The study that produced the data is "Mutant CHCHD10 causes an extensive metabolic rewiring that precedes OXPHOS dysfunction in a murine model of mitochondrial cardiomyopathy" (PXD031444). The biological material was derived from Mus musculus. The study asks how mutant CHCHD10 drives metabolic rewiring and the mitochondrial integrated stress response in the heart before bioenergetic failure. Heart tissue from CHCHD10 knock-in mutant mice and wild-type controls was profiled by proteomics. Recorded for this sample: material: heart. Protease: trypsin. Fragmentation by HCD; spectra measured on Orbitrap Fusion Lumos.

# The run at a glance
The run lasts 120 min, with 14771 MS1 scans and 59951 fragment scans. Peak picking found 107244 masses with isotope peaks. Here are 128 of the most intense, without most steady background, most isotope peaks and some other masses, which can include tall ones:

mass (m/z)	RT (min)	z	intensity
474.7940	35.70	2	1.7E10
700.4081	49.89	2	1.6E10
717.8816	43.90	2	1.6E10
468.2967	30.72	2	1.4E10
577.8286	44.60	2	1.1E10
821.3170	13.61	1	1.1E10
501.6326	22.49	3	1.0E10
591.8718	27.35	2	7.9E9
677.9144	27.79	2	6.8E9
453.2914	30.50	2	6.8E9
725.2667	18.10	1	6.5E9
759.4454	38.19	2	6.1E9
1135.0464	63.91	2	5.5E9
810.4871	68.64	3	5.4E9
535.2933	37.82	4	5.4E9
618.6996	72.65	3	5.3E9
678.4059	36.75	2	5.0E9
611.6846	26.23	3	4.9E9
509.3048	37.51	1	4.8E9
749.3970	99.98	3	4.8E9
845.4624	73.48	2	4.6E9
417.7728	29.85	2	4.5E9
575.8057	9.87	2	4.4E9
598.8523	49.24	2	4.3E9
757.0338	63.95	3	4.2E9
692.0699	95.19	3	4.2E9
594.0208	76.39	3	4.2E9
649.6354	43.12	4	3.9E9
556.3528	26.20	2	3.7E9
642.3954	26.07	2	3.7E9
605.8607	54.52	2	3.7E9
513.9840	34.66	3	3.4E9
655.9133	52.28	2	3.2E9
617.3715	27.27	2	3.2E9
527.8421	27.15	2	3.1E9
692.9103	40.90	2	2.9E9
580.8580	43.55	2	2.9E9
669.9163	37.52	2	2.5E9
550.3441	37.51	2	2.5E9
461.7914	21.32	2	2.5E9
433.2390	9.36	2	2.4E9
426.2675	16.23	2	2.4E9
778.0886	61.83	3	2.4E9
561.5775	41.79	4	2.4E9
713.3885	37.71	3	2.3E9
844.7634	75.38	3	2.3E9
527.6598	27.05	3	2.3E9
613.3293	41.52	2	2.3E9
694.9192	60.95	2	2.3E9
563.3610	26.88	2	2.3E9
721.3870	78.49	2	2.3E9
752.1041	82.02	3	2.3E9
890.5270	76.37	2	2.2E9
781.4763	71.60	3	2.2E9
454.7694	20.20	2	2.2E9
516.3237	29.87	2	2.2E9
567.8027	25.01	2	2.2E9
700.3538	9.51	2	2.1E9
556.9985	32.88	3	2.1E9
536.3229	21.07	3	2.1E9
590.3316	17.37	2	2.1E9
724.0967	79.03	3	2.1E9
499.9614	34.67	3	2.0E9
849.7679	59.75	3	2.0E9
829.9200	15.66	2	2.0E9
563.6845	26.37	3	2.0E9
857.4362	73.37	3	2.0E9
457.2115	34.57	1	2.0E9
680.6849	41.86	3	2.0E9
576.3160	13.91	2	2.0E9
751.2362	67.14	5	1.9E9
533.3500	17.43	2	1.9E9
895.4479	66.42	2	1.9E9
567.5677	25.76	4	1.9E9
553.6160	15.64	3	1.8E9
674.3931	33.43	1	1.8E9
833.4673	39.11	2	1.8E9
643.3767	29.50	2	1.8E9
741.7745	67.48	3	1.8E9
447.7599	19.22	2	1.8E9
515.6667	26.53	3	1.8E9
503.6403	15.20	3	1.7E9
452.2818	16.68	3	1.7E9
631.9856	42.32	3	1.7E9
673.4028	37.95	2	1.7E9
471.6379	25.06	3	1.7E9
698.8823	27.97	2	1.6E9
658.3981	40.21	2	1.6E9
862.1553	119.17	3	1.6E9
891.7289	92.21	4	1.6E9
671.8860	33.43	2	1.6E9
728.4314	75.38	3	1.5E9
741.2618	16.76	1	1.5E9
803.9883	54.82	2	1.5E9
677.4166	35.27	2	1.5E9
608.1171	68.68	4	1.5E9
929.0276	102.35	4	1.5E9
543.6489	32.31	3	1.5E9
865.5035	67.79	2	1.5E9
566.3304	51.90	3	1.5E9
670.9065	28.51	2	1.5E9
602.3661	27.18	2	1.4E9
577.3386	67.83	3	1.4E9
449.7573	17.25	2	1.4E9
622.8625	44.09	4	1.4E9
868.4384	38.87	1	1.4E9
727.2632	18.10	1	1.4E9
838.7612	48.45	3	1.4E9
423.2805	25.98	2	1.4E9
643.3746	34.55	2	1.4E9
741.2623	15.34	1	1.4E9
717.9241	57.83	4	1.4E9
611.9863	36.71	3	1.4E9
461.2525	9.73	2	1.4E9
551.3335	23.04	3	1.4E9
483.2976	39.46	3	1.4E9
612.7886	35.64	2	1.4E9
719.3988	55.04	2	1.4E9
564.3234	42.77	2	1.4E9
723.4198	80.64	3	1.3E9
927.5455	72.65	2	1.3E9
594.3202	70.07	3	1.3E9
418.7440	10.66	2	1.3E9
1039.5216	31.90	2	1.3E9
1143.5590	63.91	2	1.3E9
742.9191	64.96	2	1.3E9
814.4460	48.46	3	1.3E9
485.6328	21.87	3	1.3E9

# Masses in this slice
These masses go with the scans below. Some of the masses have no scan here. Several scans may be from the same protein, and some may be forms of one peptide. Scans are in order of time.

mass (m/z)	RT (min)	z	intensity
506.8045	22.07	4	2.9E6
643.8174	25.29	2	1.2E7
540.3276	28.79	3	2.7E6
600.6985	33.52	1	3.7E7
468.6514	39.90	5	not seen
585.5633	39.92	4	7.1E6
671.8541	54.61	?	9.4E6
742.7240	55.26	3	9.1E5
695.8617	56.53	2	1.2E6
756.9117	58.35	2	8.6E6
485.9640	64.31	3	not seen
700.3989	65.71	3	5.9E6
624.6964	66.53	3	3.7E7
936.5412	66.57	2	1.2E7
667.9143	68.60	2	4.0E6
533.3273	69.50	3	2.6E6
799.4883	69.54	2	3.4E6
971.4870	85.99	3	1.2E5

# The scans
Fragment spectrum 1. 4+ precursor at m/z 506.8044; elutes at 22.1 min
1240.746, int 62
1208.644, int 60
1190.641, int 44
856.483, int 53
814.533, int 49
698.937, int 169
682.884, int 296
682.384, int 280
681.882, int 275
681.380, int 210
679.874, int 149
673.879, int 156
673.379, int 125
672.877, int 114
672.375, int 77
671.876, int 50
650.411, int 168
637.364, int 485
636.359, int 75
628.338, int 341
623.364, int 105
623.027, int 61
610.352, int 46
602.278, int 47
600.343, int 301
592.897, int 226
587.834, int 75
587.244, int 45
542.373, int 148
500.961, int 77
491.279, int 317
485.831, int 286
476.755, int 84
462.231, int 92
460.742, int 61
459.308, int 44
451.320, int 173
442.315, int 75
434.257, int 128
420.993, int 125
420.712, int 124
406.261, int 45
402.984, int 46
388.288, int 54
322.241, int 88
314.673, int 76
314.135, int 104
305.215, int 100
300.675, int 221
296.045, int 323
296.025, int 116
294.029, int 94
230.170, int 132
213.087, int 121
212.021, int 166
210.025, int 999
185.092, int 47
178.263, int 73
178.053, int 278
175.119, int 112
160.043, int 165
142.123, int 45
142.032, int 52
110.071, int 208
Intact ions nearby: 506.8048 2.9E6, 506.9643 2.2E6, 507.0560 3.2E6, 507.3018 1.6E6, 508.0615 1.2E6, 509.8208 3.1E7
Assigned peaks: 451.32 = y1, 442.32 = y2++, 485.83 = y3++, 542.37 = y4++, 592.90 = y5++, 650.41 = y6++, 698.94 = y7++, 434.26 = b1, 491.28 = b2, 628.34 = b3, 314.67 = b3++, 420.71 = b5++, 462.23 = b6-H2O++, 406.26 = a1, 600.34 = a3, 314.14 = int PDT, 110.07 = Imm-H, 305.22 = intact tag
Candidate: [TMTpro]-EGHPDTLSK[TMTpro]K[TMTpro], 0.99
Source protein: Protein S100-A9 (S100a9, P31725)

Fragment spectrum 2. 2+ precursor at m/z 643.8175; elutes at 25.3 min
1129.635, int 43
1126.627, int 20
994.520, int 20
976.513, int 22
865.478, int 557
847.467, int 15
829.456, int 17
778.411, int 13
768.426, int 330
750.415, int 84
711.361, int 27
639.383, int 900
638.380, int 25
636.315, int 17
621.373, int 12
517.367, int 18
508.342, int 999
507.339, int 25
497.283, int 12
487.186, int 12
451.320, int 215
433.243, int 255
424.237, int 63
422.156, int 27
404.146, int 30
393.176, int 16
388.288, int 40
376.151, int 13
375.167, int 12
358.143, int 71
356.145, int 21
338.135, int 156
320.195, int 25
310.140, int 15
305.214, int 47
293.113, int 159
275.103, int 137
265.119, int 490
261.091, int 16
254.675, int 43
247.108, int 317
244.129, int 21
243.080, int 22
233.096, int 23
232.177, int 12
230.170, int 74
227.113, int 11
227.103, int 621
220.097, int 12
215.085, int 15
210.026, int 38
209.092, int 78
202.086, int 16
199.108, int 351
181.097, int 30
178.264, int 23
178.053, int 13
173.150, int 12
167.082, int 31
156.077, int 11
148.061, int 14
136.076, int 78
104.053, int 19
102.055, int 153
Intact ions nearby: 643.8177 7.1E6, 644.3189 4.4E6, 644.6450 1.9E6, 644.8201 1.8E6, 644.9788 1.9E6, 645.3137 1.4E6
Assigned peaks: 451.32 = y1, 508.34 = y2, 639.38 = y3, 768.43 = y4, 865.48 = y5, 433.24 = y5++, 994.52 = y6, 293.11 = b2, 422.16 = b3, 621.37 = y3-H2O, 750.42 = y4-H2O, 847.47 = y5-H2O, 424.24 = y5-H2O++, 976.51 = y6-H2O, 275.10 = b2-H2O, 404.15 = b3-H2O, 102.06 = a1, 265.12 = a2, 199.11 = int EP-CO, 209.09 = int EP-H2O, 227.10 = int EP, 233.10 = int EM-CO, 243.08 = int EM-H2O, 261.09 = int EM, 338.14 = int EPE-H2O, 356.15 = int EPE, 358.14 = int PEM, 487.19 = int EPEM, 104.05 = Imm-M, 136.08 = Imm-Y, 305.21 = intact tag
Candidate: EYEPEMGK[TMTpro], 0.99
Source protein: Sarcoplasmic/endoplasmic reticulum calcium ATPase 2 (Atp2a2, O55143) (or a close relative)

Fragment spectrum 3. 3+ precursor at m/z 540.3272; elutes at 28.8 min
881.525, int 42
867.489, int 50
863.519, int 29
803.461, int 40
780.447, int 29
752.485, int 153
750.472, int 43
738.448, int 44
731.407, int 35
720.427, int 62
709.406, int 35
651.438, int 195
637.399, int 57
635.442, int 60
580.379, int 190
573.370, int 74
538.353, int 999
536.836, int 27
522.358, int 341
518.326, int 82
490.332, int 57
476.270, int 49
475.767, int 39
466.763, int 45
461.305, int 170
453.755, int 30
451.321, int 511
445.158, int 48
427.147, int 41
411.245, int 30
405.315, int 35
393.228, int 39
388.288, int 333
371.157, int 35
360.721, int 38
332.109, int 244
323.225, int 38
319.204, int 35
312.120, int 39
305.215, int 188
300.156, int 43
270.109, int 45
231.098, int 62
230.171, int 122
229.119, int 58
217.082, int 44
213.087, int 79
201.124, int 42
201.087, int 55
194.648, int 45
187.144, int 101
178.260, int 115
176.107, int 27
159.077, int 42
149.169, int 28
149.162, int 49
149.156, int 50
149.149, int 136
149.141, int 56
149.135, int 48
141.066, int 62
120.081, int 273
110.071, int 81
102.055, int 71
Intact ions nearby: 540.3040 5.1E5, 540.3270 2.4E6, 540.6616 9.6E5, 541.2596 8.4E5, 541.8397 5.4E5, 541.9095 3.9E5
Assigned peaks: 451.32 = y1, 538.35 = y2, 651.44 = y3, 752.49 = y4, 881.53 = y5, 580.38 = b2, 637.40 = b3, 319.20 = b3++, 738.45 = b4, 867.49 = b5, 863.52 = y5-H2O, 360.72 = b4-H2O++, 475.77 = b6-H2O++, 141.07 = int GT-H2O, 159.08 = int GT, 201.12 = int IS, 213.09 = int TE-H2O, 231.10 = int TE, 490.33 = int K[TMTpro]G, 102.06 = Imm-E, 120.08 = Imm-F, 305.22 = intact tag
Candidate: FK[TMTpro]GTETISK[TMTpro], 0.99
Source protein: Peptidyl-prolyl cis-trans isomerase FKBP3 (Fkbp3, Q62446)

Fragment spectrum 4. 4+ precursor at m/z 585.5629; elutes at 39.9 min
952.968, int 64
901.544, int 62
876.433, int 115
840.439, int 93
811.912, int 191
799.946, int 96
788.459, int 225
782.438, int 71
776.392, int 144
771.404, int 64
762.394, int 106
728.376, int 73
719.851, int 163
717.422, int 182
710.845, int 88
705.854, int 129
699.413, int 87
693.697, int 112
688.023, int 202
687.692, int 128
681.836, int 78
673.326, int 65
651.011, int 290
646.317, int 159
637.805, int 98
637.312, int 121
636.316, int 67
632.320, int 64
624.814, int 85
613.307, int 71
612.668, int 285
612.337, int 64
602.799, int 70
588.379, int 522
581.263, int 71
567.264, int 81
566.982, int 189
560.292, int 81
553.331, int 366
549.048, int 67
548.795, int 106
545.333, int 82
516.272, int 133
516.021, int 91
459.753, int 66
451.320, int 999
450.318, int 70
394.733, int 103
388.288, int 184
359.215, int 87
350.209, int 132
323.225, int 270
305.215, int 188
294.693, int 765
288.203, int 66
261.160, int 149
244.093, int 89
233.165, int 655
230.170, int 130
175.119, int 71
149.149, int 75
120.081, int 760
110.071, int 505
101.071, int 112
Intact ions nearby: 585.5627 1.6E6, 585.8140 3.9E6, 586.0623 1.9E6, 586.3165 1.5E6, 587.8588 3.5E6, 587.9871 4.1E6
Assigned peaks: 451.32 = y1, 588.38 = y2, 294.69 = y2++, 717.42 = y3, 359.22 = y3++, 788.46 = y4, 394.73 = y4++, 901.54 = y5, 350.21 = y6+++, 602.80 = b8++, 646.32 = b9++, 719.85 = b10++, 776.39 = b11++, 811.91 = b12++, 876.43 = b13++, 699.41 = y3-H2O, 637.31 = b9-H2O++, 637.81 = b9-NH3++, 710.85 = b10-H2O++, 233.17 = int FL-CO, 244.09 = int QD, 261.16 = int FL, 101.07 = Imm-Q, 110.07 = Imm-H, 120.08 = Imm-F, 305.22 = intact tag
Candidate: [TMTpro]-FLQDHGSDSFLAEHK[TMTpro], 0.99
Source protein: Peptidyl-prolyl cis-trans isomerase FKBP3 (Fkbp3, Q62446)

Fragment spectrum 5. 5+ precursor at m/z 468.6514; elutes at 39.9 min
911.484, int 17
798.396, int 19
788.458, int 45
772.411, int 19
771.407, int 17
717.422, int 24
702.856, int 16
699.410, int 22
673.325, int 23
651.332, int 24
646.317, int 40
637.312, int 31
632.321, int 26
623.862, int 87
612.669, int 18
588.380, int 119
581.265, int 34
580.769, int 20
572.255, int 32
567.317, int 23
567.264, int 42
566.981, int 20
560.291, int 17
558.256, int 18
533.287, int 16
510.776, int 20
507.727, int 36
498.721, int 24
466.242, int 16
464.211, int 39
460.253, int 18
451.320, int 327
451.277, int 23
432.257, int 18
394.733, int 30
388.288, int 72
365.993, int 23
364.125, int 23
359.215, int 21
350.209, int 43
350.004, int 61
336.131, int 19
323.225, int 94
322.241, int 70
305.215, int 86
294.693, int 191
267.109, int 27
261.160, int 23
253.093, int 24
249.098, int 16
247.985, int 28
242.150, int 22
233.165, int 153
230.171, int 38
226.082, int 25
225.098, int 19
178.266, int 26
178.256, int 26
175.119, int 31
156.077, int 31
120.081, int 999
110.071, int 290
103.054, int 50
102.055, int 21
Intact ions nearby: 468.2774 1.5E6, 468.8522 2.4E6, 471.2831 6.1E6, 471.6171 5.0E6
The same neutral mass as scan 4, at another charge and at about the same time. Recurring here: scan 4's y1, y2, y2++, y3, y3++, y4, y4++ and y6+++.
Assigned peaks: 451.32 = y1, 588.38 = y2, 294.69 = y2++, 717.42 = y3, 359.22 = y3++, 788.46 = y4, 394.73 = y4++, 451.28 = y5++, 350.21 = y6+++, 646.32 = b9++, 699.41 = y3-H2O, 637.31 = b9-H2O++, 225.10 = int DH-CO, 233.17 = int FL-CO, 242.15 = int LQ, 249.10 = int EH-H2O, 253.09 = int DH, 261.16 = int FL, 267.11 = int EH, 102.06 = Imm-E, 110.07 = Imm-H, 120.08 = Imm-F, 305.22 = intact tag
Candidate: [TMTpro]-FLQDHGSDSFLAEHK[TMTpro], 0.90
Source protein: Peptidyl-prolyl cis-trans isomerase FKBP3 (Fkbp3, Q62446)

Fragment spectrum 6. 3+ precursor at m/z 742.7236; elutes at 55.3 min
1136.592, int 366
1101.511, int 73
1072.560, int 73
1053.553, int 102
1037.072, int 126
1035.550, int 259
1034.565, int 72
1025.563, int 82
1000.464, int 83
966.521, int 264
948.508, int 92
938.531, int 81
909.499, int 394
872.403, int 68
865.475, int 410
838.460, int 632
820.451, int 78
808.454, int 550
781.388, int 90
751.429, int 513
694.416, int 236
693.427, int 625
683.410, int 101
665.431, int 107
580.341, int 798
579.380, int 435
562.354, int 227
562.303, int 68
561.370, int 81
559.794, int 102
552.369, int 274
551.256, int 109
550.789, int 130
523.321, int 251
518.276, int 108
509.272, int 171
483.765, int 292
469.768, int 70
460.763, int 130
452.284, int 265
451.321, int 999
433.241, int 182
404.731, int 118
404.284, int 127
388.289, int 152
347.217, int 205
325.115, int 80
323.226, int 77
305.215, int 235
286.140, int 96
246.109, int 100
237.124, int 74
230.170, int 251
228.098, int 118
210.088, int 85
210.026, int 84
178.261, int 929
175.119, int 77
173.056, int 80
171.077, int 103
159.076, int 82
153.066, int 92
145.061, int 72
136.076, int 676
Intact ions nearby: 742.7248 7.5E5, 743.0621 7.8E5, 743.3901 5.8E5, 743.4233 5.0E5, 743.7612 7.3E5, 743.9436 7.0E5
Assigned peaks: 451.32 = y1, 579.38 = y2, 751.43 = y4, 838.46 = y5, 909.50 = y6, 1072.56 = y7, 452.28 = b1, 523.32 = b2, 580.34 = b3, 693.43 = b4, 808.45 = b5, 865.48 = b6, 966.52 = b7, 1053.55 = b8, 561.37 = y2-H2O, 562.35 = y2-NH3, 820.45 = y5-H2O, 948.51 = b7-H2O, 1035.55 = b8-H2O, 1136.59 = b9-H2O, 665.43 = a4, 938.53 = a7, 1025.56 = a8, 145.06 = int SG, 159.08 = int GT, 173.06 = int DG, 228.10 = int GTS-H2O, 246.11 = int GTS, 286.14 = int GID, 136.08 = Imm-Y, 305.22 = intact tag
Candidate: [TMTpro]-FAGIDGTSTYASGDQK[TMTpro], 0.99
Source protein: Transforming growth factor beta-2 proprotein (Tgfb2, P27090)

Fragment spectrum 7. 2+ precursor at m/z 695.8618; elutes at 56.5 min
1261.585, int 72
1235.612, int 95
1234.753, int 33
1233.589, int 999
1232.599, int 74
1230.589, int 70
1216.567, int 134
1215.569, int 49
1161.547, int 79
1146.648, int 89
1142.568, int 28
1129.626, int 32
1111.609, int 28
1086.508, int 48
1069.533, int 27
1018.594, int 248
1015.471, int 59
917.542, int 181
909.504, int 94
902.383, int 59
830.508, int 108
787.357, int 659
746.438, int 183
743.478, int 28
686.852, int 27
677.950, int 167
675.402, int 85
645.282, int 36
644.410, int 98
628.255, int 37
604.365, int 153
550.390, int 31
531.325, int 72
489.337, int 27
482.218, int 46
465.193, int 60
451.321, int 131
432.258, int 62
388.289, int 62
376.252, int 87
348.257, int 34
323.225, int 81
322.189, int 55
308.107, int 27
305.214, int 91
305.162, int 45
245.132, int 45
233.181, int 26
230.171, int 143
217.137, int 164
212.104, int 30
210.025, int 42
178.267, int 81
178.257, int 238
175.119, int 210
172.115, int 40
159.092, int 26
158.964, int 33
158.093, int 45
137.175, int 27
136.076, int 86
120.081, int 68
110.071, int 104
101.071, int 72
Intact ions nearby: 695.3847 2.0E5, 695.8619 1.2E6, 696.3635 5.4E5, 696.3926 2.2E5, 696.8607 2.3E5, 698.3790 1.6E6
Assigned peaks: 175.12 = y1, 322.19 = y2, 482.22 = y3, 645.28 = y4, 787.36 = y6, 902.38 = y7, 1015.47 = y8, 376.25 = b1, 489.34 = b2, 604.37 = b3, 675.40 = b4, 746.44 = b5, 909.50 = b6, 1069.53 = b7, 158.09 = y1-NH3, 305.16 = y2-NH3, 465.19 = y3-NH3, 628.26 = y4-NH3, 348.26 = a1, 686.85 = p-H2O++, 120.08 = Imm-F, 136.08 = Imm-Y, 305.21 = intact tag
Candidate: [TMTpro]-ALDAAYC[Carbamidomethyl]FR, 0.99
Source protein: Transforming growth factor beta-2 proprotein (Tgfb2, P27090)

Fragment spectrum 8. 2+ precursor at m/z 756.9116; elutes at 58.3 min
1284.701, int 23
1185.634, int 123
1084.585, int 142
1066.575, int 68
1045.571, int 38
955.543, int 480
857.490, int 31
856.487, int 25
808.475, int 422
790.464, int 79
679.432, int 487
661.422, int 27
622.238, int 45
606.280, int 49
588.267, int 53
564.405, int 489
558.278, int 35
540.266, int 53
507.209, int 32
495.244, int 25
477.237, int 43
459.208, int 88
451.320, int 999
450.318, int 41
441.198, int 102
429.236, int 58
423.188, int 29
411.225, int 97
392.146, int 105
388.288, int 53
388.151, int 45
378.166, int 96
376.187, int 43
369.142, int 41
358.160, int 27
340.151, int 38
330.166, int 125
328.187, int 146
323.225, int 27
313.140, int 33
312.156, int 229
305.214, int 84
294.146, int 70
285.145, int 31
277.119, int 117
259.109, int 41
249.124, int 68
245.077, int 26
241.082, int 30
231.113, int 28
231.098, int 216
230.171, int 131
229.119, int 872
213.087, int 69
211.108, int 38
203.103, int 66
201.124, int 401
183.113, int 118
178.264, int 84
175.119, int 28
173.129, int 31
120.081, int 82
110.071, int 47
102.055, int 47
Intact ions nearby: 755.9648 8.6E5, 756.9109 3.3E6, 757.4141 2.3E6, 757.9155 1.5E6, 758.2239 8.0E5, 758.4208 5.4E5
Assigned peaks: 451.32 = y1, 564.41 = y2, 679.43 = y3, 808.48 = y4, 955.54 = y5, 1084.59 = y6, 1185.63 = y7, 1284.70 = y8, 229.12 = b2, 328.19 = b3, 429.24 = b4, 558.28 = b5, 661.42 = y3-H2O, 790.46 = y4-H2O, 1066.58 = y6-H2O, 211.11 = b2-H2O, 411.23 = b4-H2O, 540.27 = b5-H2O, 201.12 = a2, 203.10 = int TE-CO, 213.09 = int TE-H2O, 231.10 = int TE, 245.08 = int ED, 249.12 = int EF-CO, 259.11 = int EF-H2O, 277.12 = int EF, 312.16 = int EVT-H2O, 330.17 = int EVT, 340.15 = int EDI-H2O, 358.16 = int EDI, 378.17 = int TEF, 392.15 = int FED, 459.21 = int EVTE, 477.24 = int VTEF, 507.21 = int TEFE, 102.06 = Imm-E, 120.08 = Imm-F, 305.21 = intact tag
Candidate: VEVTEFEDIK[TMTpro], 0.99
Source protein: Protein SET (Set, Q9EQU5)

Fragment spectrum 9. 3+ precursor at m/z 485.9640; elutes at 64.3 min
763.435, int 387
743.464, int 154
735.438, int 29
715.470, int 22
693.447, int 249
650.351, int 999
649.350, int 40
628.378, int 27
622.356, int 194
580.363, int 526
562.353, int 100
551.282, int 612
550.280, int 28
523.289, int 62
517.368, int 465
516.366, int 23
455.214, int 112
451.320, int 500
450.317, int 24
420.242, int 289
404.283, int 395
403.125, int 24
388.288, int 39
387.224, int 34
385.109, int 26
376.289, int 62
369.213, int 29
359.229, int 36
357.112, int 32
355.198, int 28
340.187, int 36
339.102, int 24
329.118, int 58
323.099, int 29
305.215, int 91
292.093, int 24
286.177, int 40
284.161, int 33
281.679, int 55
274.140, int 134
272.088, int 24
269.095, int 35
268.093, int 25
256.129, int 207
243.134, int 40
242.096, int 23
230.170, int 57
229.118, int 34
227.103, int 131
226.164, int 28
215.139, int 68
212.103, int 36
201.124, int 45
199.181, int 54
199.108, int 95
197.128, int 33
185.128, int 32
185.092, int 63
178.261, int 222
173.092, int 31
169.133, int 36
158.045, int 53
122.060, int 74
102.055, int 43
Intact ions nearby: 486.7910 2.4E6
Assigned peaks: 451.32 = y1, 226.16 = y1++, 580.36 = y2, 693.45 = y3, 420.24 = b1, 551.28 = b2, 650.35 = b3, 763.44 = b4, 562.35 = y2-H2O, 281.68 = y2-H2O++, 523.29 = a2, 622.36 = a3, 735.44 = a4, 215.14 = int LE-CO, 243.13 = int LE, 102.06 = Imm-E, 305.22 = intact tag
Candidate: [TMTpro]-DMVILEK[TMTpro], 0.95
Source protein: Coiled-coil domain-containing protein 90B, mitochondrial (Ccdc90b, Q8C3X2) (or a close relative)

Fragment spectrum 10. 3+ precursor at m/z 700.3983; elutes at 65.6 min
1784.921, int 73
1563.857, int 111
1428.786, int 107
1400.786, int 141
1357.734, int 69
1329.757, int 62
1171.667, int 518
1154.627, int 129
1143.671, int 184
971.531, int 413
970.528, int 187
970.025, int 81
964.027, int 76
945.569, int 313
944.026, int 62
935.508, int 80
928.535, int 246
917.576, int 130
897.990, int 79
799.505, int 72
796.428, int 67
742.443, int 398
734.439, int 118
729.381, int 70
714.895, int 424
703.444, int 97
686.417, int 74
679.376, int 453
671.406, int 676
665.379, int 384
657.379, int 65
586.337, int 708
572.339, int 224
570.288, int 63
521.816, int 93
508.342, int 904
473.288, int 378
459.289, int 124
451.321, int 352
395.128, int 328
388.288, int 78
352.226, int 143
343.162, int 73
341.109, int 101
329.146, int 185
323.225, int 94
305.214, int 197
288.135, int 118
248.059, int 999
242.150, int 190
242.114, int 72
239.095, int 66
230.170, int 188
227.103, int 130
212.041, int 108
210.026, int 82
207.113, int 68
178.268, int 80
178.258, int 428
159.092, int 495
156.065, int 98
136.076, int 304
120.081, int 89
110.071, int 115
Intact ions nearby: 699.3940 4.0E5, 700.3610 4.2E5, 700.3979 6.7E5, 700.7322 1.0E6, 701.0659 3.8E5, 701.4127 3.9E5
Assigned peaks: 451.32 = y1, 508.34 = y2, 671.41 = y3, 742.44 = y4, 1154.63 = y7, 703.44 = b3, 352.23 = b3++, 945.57 = b5, 473.29 = b5++, 521.82 = b6++, 1171.67 = b7, 586.34 = b7++, 679.38 = b8++, 1428.79 = b9, 714.90 = b9++, 796.43 = b10++, 686.42 = b3-NH3, 799.51 = b4-NH3, 917.58 = a5, 1143.67 = a7, 1400.79 = a9, 227.10 = int EP, 136.08 = Imm-Y, 159.09 = Imm-W, 305.21 = intact tag
Candidate: [TMTpro]-RLEIEPEWAYGK[TMTpro], 0.99
Source protein: Peptidyl-prolyl cis-trans isomerase FKBP3 (Fkbp3, Q62446)

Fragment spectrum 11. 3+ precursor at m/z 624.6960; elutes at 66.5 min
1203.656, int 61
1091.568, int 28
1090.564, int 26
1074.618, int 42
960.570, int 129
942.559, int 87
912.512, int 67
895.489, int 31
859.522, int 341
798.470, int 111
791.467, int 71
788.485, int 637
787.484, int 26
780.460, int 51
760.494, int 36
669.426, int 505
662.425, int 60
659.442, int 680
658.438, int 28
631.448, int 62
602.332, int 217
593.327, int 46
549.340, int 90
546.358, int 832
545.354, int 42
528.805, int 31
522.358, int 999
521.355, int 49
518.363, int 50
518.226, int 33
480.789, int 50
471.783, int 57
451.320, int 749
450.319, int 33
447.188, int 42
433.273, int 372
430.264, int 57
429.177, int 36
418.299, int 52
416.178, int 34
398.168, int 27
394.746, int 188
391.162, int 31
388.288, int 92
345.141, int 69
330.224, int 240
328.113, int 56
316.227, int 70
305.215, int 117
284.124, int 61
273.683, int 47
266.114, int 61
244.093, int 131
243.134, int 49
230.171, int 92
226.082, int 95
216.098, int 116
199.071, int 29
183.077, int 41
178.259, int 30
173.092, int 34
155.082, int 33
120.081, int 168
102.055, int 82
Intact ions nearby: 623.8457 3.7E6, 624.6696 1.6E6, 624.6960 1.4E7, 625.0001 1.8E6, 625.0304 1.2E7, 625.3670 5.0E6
Assigned peaks: 451.32 = y1, 522.36 = y2, 669.43 = y3, 798.47 = y4, 912.51 = y5, 433.27 = b1, 546.36 = b2, 659.44 = b3, 788.49 = b4, 859.52 = b5, 960.57 = b6, 1074.62 = b7, 1203.66 = b8, 780.46 = y4-H2O, 895.49 = y5-NH3, 942.56 = b6-H2O, 518.36 = a2, 631.45 = a3, 760.49 = a4, 155.08 = int AT-H2O, 173.09 = int AT, 216.10 = int TN, 226.08 = int NE-H2O, 243.13 = int IE, 244.09 = int NE, 345.14 = int TNE, 391.16 = int NEF, 416.18 = int EATN, 102.06 = Imm-E, 120.08 = Imm-F, 305.22 = intact tag
Candidate: [TMTpro]-QLIEATNEFAK[TMTpro], 0.99
Source protein: Coiled-coil domain-containing protein 90B, mitochondrial (Ccdc90b, Q8C3X2)

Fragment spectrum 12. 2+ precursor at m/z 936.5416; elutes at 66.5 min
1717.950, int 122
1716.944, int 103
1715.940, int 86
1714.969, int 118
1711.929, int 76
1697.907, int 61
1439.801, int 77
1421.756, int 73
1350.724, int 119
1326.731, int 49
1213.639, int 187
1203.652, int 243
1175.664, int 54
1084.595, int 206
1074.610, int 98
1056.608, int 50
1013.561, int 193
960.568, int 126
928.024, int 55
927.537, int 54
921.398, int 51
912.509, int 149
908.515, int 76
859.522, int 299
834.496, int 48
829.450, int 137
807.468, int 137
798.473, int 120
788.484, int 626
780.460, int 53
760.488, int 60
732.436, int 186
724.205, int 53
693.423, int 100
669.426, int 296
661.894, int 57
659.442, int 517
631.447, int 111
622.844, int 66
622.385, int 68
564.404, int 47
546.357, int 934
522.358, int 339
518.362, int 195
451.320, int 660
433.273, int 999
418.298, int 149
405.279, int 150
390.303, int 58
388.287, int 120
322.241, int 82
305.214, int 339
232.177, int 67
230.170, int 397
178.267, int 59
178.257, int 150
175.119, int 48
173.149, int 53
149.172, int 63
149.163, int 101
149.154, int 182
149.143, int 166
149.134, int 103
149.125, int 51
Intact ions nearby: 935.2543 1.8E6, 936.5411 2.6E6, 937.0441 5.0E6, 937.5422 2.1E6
The same neutral mass as scan 11, at another charge and at about the same time. Shared peaks include that scan's b6, b7, b8, y1, y2, y3, y4 and y5.
Assigned peaks: 451.32 = y1, 522.36 = y2, 669.43 = y3, 798.47 = y4, 912.51 = y5, 1013.56 = y6, 1084.60 = y7, 1213.64 = y8, 1326.73 = y9, 1439.80 = y10, 433.27 = b1, 546.36 = b2, 659.44 = b3, 788.48 = b4, 859.52 = b5, 960.57 = b6, 1074.61 = b7, 1203.65 = b8, 1350.72 = b9, 1421.76 = b10, 780.46 = y4-H2O, 1056.61 = b7-H2O, 405.28 = a1, 518.36 = a2, 631.45 = a3, 760.49 = a4, 1175.66 = a8, 927.54 = p-H2O++, 928.02 = p-NH3++, 305.21 = intact tag
Candidate: [TMTpro]-QLIEATNEFAK[TMTpro], 0.99
Source protein: Coiled-coil domain-containing protein 90B, mitochondrial (Ccdc90b, Q8C3X2)

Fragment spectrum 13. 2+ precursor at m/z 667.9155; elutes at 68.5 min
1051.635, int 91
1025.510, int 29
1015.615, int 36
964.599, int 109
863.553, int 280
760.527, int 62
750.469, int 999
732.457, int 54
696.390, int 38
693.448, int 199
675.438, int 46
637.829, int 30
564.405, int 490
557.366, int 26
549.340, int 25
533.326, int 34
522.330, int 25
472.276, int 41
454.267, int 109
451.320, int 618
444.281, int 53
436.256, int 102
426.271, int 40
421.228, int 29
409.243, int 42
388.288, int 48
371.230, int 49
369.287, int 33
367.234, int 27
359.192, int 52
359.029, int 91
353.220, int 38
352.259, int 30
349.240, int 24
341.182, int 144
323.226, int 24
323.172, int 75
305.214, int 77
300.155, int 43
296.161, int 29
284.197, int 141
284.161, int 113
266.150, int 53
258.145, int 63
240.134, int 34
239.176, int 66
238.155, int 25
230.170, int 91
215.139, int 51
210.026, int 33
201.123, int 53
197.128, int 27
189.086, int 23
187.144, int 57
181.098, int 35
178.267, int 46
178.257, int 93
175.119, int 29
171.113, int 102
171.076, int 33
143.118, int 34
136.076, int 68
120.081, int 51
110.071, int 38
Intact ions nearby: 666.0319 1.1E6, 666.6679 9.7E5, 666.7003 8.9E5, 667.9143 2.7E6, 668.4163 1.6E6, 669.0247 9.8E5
Assigned peaks: 451.32 = y1, 564.41 = y2, 693.45 = y3, 750.47 = y4, 863.55 = y5, 964.60 = y6, 1051.64 = y7, 171.11 = b2, 284.20 = b3, 371.23 = b4, 472.28 = b5, 675.44 = y3-H2O, 732.46 = y4-H2O, 353.22 = b4-H2O, 454.27 = b5-H2O, 143.12 = a2, 444.28 = a5, 171.08 = int ST-H2O, 187.14 = int TL-CO, 189.09 = int ST, 197.13 = int TL-H2O, 201.12 = int LS, 215.14 = int TL, 240.13 = int GLS-H2O, 258.15 = int GLS, 300.16 = int LGE, 359.19 = int GLST, 305.21 = intact tag
Candidate: LGLSTLGELK[TMTpro], 0.99
Source protein: Tumor protein D54 (Tpd52l2, Q9CYZ2)

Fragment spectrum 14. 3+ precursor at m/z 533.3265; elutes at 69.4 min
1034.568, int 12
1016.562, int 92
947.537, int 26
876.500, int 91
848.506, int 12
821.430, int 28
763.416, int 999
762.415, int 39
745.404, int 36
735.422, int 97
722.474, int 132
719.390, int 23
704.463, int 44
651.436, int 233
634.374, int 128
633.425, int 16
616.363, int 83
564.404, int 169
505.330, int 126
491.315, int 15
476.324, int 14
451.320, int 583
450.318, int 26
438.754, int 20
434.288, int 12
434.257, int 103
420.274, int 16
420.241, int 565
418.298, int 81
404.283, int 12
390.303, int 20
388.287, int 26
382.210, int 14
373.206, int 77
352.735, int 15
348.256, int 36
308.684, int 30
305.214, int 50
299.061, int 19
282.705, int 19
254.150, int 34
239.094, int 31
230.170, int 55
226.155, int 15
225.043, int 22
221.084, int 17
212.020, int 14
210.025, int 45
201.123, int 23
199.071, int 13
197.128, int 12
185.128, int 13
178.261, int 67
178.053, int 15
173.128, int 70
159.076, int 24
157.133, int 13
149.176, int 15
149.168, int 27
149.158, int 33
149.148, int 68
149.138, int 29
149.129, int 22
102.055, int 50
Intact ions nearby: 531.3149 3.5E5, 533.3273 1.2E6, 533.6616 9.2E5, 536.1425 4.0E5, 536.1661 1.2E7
Assigned peaks: 451.32 = y1, 564.40 = y2, 282.71 = y2++, 651.44 = y3, 722.47 = y4, 418.30 = b1, 634.37 = b3, 763.42 = b4, 876.50 = b5, 947.54 = b6, 1034.57 = b7, 633.43 = y3-H2O, 704.46 = y4-H2O, 352.74 = y4-H2O++, 616.36 = b3-H2O, 745.40 = b4-H2O, 1016.56 = b7-H2O, 390.30 = a1, 505.33 = a2, 735.42 = a4, 848.51 = a5, 157.13 = int IA-CO, 159.08 = int AS, 173.13 = int SL-CO, 185.13 = int IA, 201.12 = int SL, 102.06 = Imm-E, 305.21 = intact tag
Candidate: [TMTpro]-IDTEIASLK[TMTpro], 0.99
Source protein: Coiled-coil domain-containing protein 90B, mitochondrial (Ccdc90b, Q8C3X2)

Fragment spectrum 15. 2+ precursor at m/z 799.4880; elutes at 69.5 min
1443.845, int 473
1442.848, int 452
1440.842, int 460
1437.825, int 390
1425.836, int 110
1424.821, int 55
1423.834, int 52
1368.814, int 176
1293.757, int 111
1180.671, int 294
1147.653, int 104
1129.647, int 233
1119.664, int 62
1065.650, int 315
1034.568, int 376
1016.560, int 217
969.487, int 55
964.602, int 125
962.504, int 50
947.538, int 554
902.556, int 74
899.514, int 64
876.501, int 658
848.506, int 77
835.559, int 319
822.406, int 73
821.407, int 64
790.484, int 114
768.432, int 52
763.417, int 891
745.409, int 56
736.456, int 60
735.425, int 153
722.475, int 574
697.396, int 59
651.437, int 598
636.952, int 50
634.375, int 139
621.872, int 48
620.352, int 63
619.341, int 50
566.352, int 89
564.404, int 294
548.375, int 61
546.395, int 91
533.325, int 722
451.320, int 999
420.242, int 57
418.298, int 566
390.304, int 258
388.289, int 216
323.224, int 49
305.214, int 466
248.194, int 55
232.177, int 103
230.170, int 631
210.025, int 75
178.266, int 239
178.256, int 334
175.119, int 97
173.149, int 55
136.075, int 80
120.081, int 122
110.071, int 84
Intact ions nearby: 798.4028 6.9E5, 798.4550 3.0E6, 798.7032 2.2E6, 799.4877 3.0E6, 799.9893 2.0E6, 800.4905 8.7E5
Same neutral mass as scan 14, at another charge and at about the same time. Recurring here: scan 14's b4, b5, b6, b7, y1, y2, y3 and y4.
Assigned peaks: 451.32 = y1, 564.40 = y2, 651.44 = y3, 722.48 = y4, 835.56 = y5, 964.60 = y6, 1065.65 = y7, 1180.67 = y8, 418.30 = b1, 533.33 = b2, 634.38 = b3, 763.42 = b4, 876.50 = b5, 947.54 = b6, 1034.57 = b7, 1147.65 = b8, 546.40 = y2-H2O, 745.41 = b4-H2O, 1016.56 = b7-H2O, 1129.65 = b8-H2O, 390.30 = a1, 735.43 = a4, 848.51 = a5, 1119.66 = a8, 790.48 = p-H2O++, 305.21 = intact tag
Candidate: [TMTpro]-IDTEIASLK[TMTpro], 0.99
Source protein: Coiled-coil domain-containing protein 90B, mitochondrial (Ccdc90b, Q8C3X2)

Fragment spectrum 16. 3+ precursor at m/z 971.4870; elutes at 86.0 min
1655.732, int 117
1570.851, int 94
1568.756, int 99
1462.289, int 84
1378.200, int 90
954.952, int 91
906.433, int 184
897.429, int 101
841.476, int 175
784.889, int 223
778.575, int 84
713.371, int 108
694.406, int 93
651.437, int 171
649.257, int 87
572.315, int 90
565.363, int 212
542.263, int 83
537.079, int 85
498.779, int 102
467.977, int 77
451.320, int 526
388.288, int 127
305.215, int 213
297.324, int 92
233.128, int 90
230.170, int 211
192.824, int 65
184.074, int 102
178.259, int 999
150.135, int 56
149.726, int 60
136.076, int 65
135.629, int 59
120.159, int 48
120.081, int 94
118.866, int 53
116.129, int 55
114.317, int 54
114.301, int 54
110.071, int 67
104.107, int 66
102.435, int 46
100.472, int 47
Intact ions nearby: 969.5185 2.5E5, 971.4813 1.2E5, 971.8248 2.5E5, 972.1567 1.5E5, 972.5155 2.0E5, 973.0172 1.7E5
Assigned peaks: 451.32 = y1, 565.36 = y2, 694.41 = y3, 841.48 = y4, 498.78 = b6++, 572.32 = b7++, 784.89 = b10++, 906.43 = b12++, 954.95 = b13++, 897.43 = b12-H2O++, 120.08 = Imm-F, 136.08 = Imm-Y, 305.22 = intact tag
Candidate: [TMTpro]-SGYRIDFYFDENPYFENK[TMTpro], 0.99
Source protein: Protein SET (Set, Q9EQU5)

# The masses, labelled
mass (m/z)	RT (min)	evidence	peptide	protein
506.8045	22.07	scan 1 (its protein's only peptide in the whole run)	[TMTpro]-EGHPDTLSK[TMTpro]K[TMTpro]	S100a9 (rests on one peptide)
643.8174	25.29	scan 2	EYEPEMGK[TMTpro]	Atp2a2 (or a close relative)
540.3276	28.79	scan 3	FK[TMTpro]GTETISK[TMTpro]	Fkbp3
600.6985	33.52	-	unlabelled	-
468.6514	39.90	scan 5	[TMTpro]-FLQDHGSDSFLAEHK[TMTpro]	Fkbp3
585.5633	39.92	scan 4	[TMTpro]-FLQDHGSDSFLAEHK[TMTpro]	Fkbp3
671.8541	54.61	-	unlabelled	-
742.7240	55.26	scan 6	[TMTpro]-FAGIDGTSTYASGDQK[TMTpro]	Tgfb2
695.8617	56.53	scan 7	[TMTpro]-ALDAAYC[Carbamidomethyl]FR	Tgfb2
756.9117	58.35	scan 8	VEVTEFEDIK[TMTpro]	Set
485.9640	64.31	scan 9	[TMTpro]-DMVILEK[TMTpro]	Ccdc90b (or a close relative)
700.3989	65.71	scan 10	[TMTpro]-RLEIEPEWAYGK[TMTpro]	Fkbp3
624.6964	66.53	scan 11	[TMTpro]-QLIEATNEFAK[TMTpro]	Ccdc90b
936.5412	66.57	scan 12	[TMTpro]-QLIEATNEFAK[TMTpro]	Ccdc90b
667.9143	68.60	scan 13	LGLSTLGELK[TMTpro]	Tpd52l2
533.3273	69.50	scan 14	[TMTpro]-IDTEIASLK[TMTpro]	Ccdc90b
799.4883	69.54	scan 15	[TMTpro]-IDTEIASLK[TMTpro]	Ccdc90b
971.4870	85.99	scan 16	[TMTpro]-SGYRIDFYFDENPYFENK[TMTpro]	Set

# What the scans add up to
- Scans 3, 4, 5 and 10: 3 peptides of Peptidyl-prolyl cis-trans isomerase FKBP3 (Fkbp3, Q62446). These scans cover residues 28-42, 72-80 and 189-200 of its 224 residues.
- Scans 6 and 7: 2 peptides of Transforming growth factor beta-2 proprotein (Tgfb2, P27090). These scans cover residues 250-265 and 303-311 of its 414 residues.
- Scans 8 and 16: 2 peptides of Protein SET (Set, Q9EQU5). These scans cover residues 122-149 of its 289 residues.
- Scans 9, 11, 12, 14 and 15: 3 peptides of Coiled-coil domain-containing protein 90B, mitochondrial (Ccdc90b, Q8C3X2). These scans cover residues 125-131, 187-197 and 213-221 of its 256 residues. 1 of the peptides could also come from a close relative.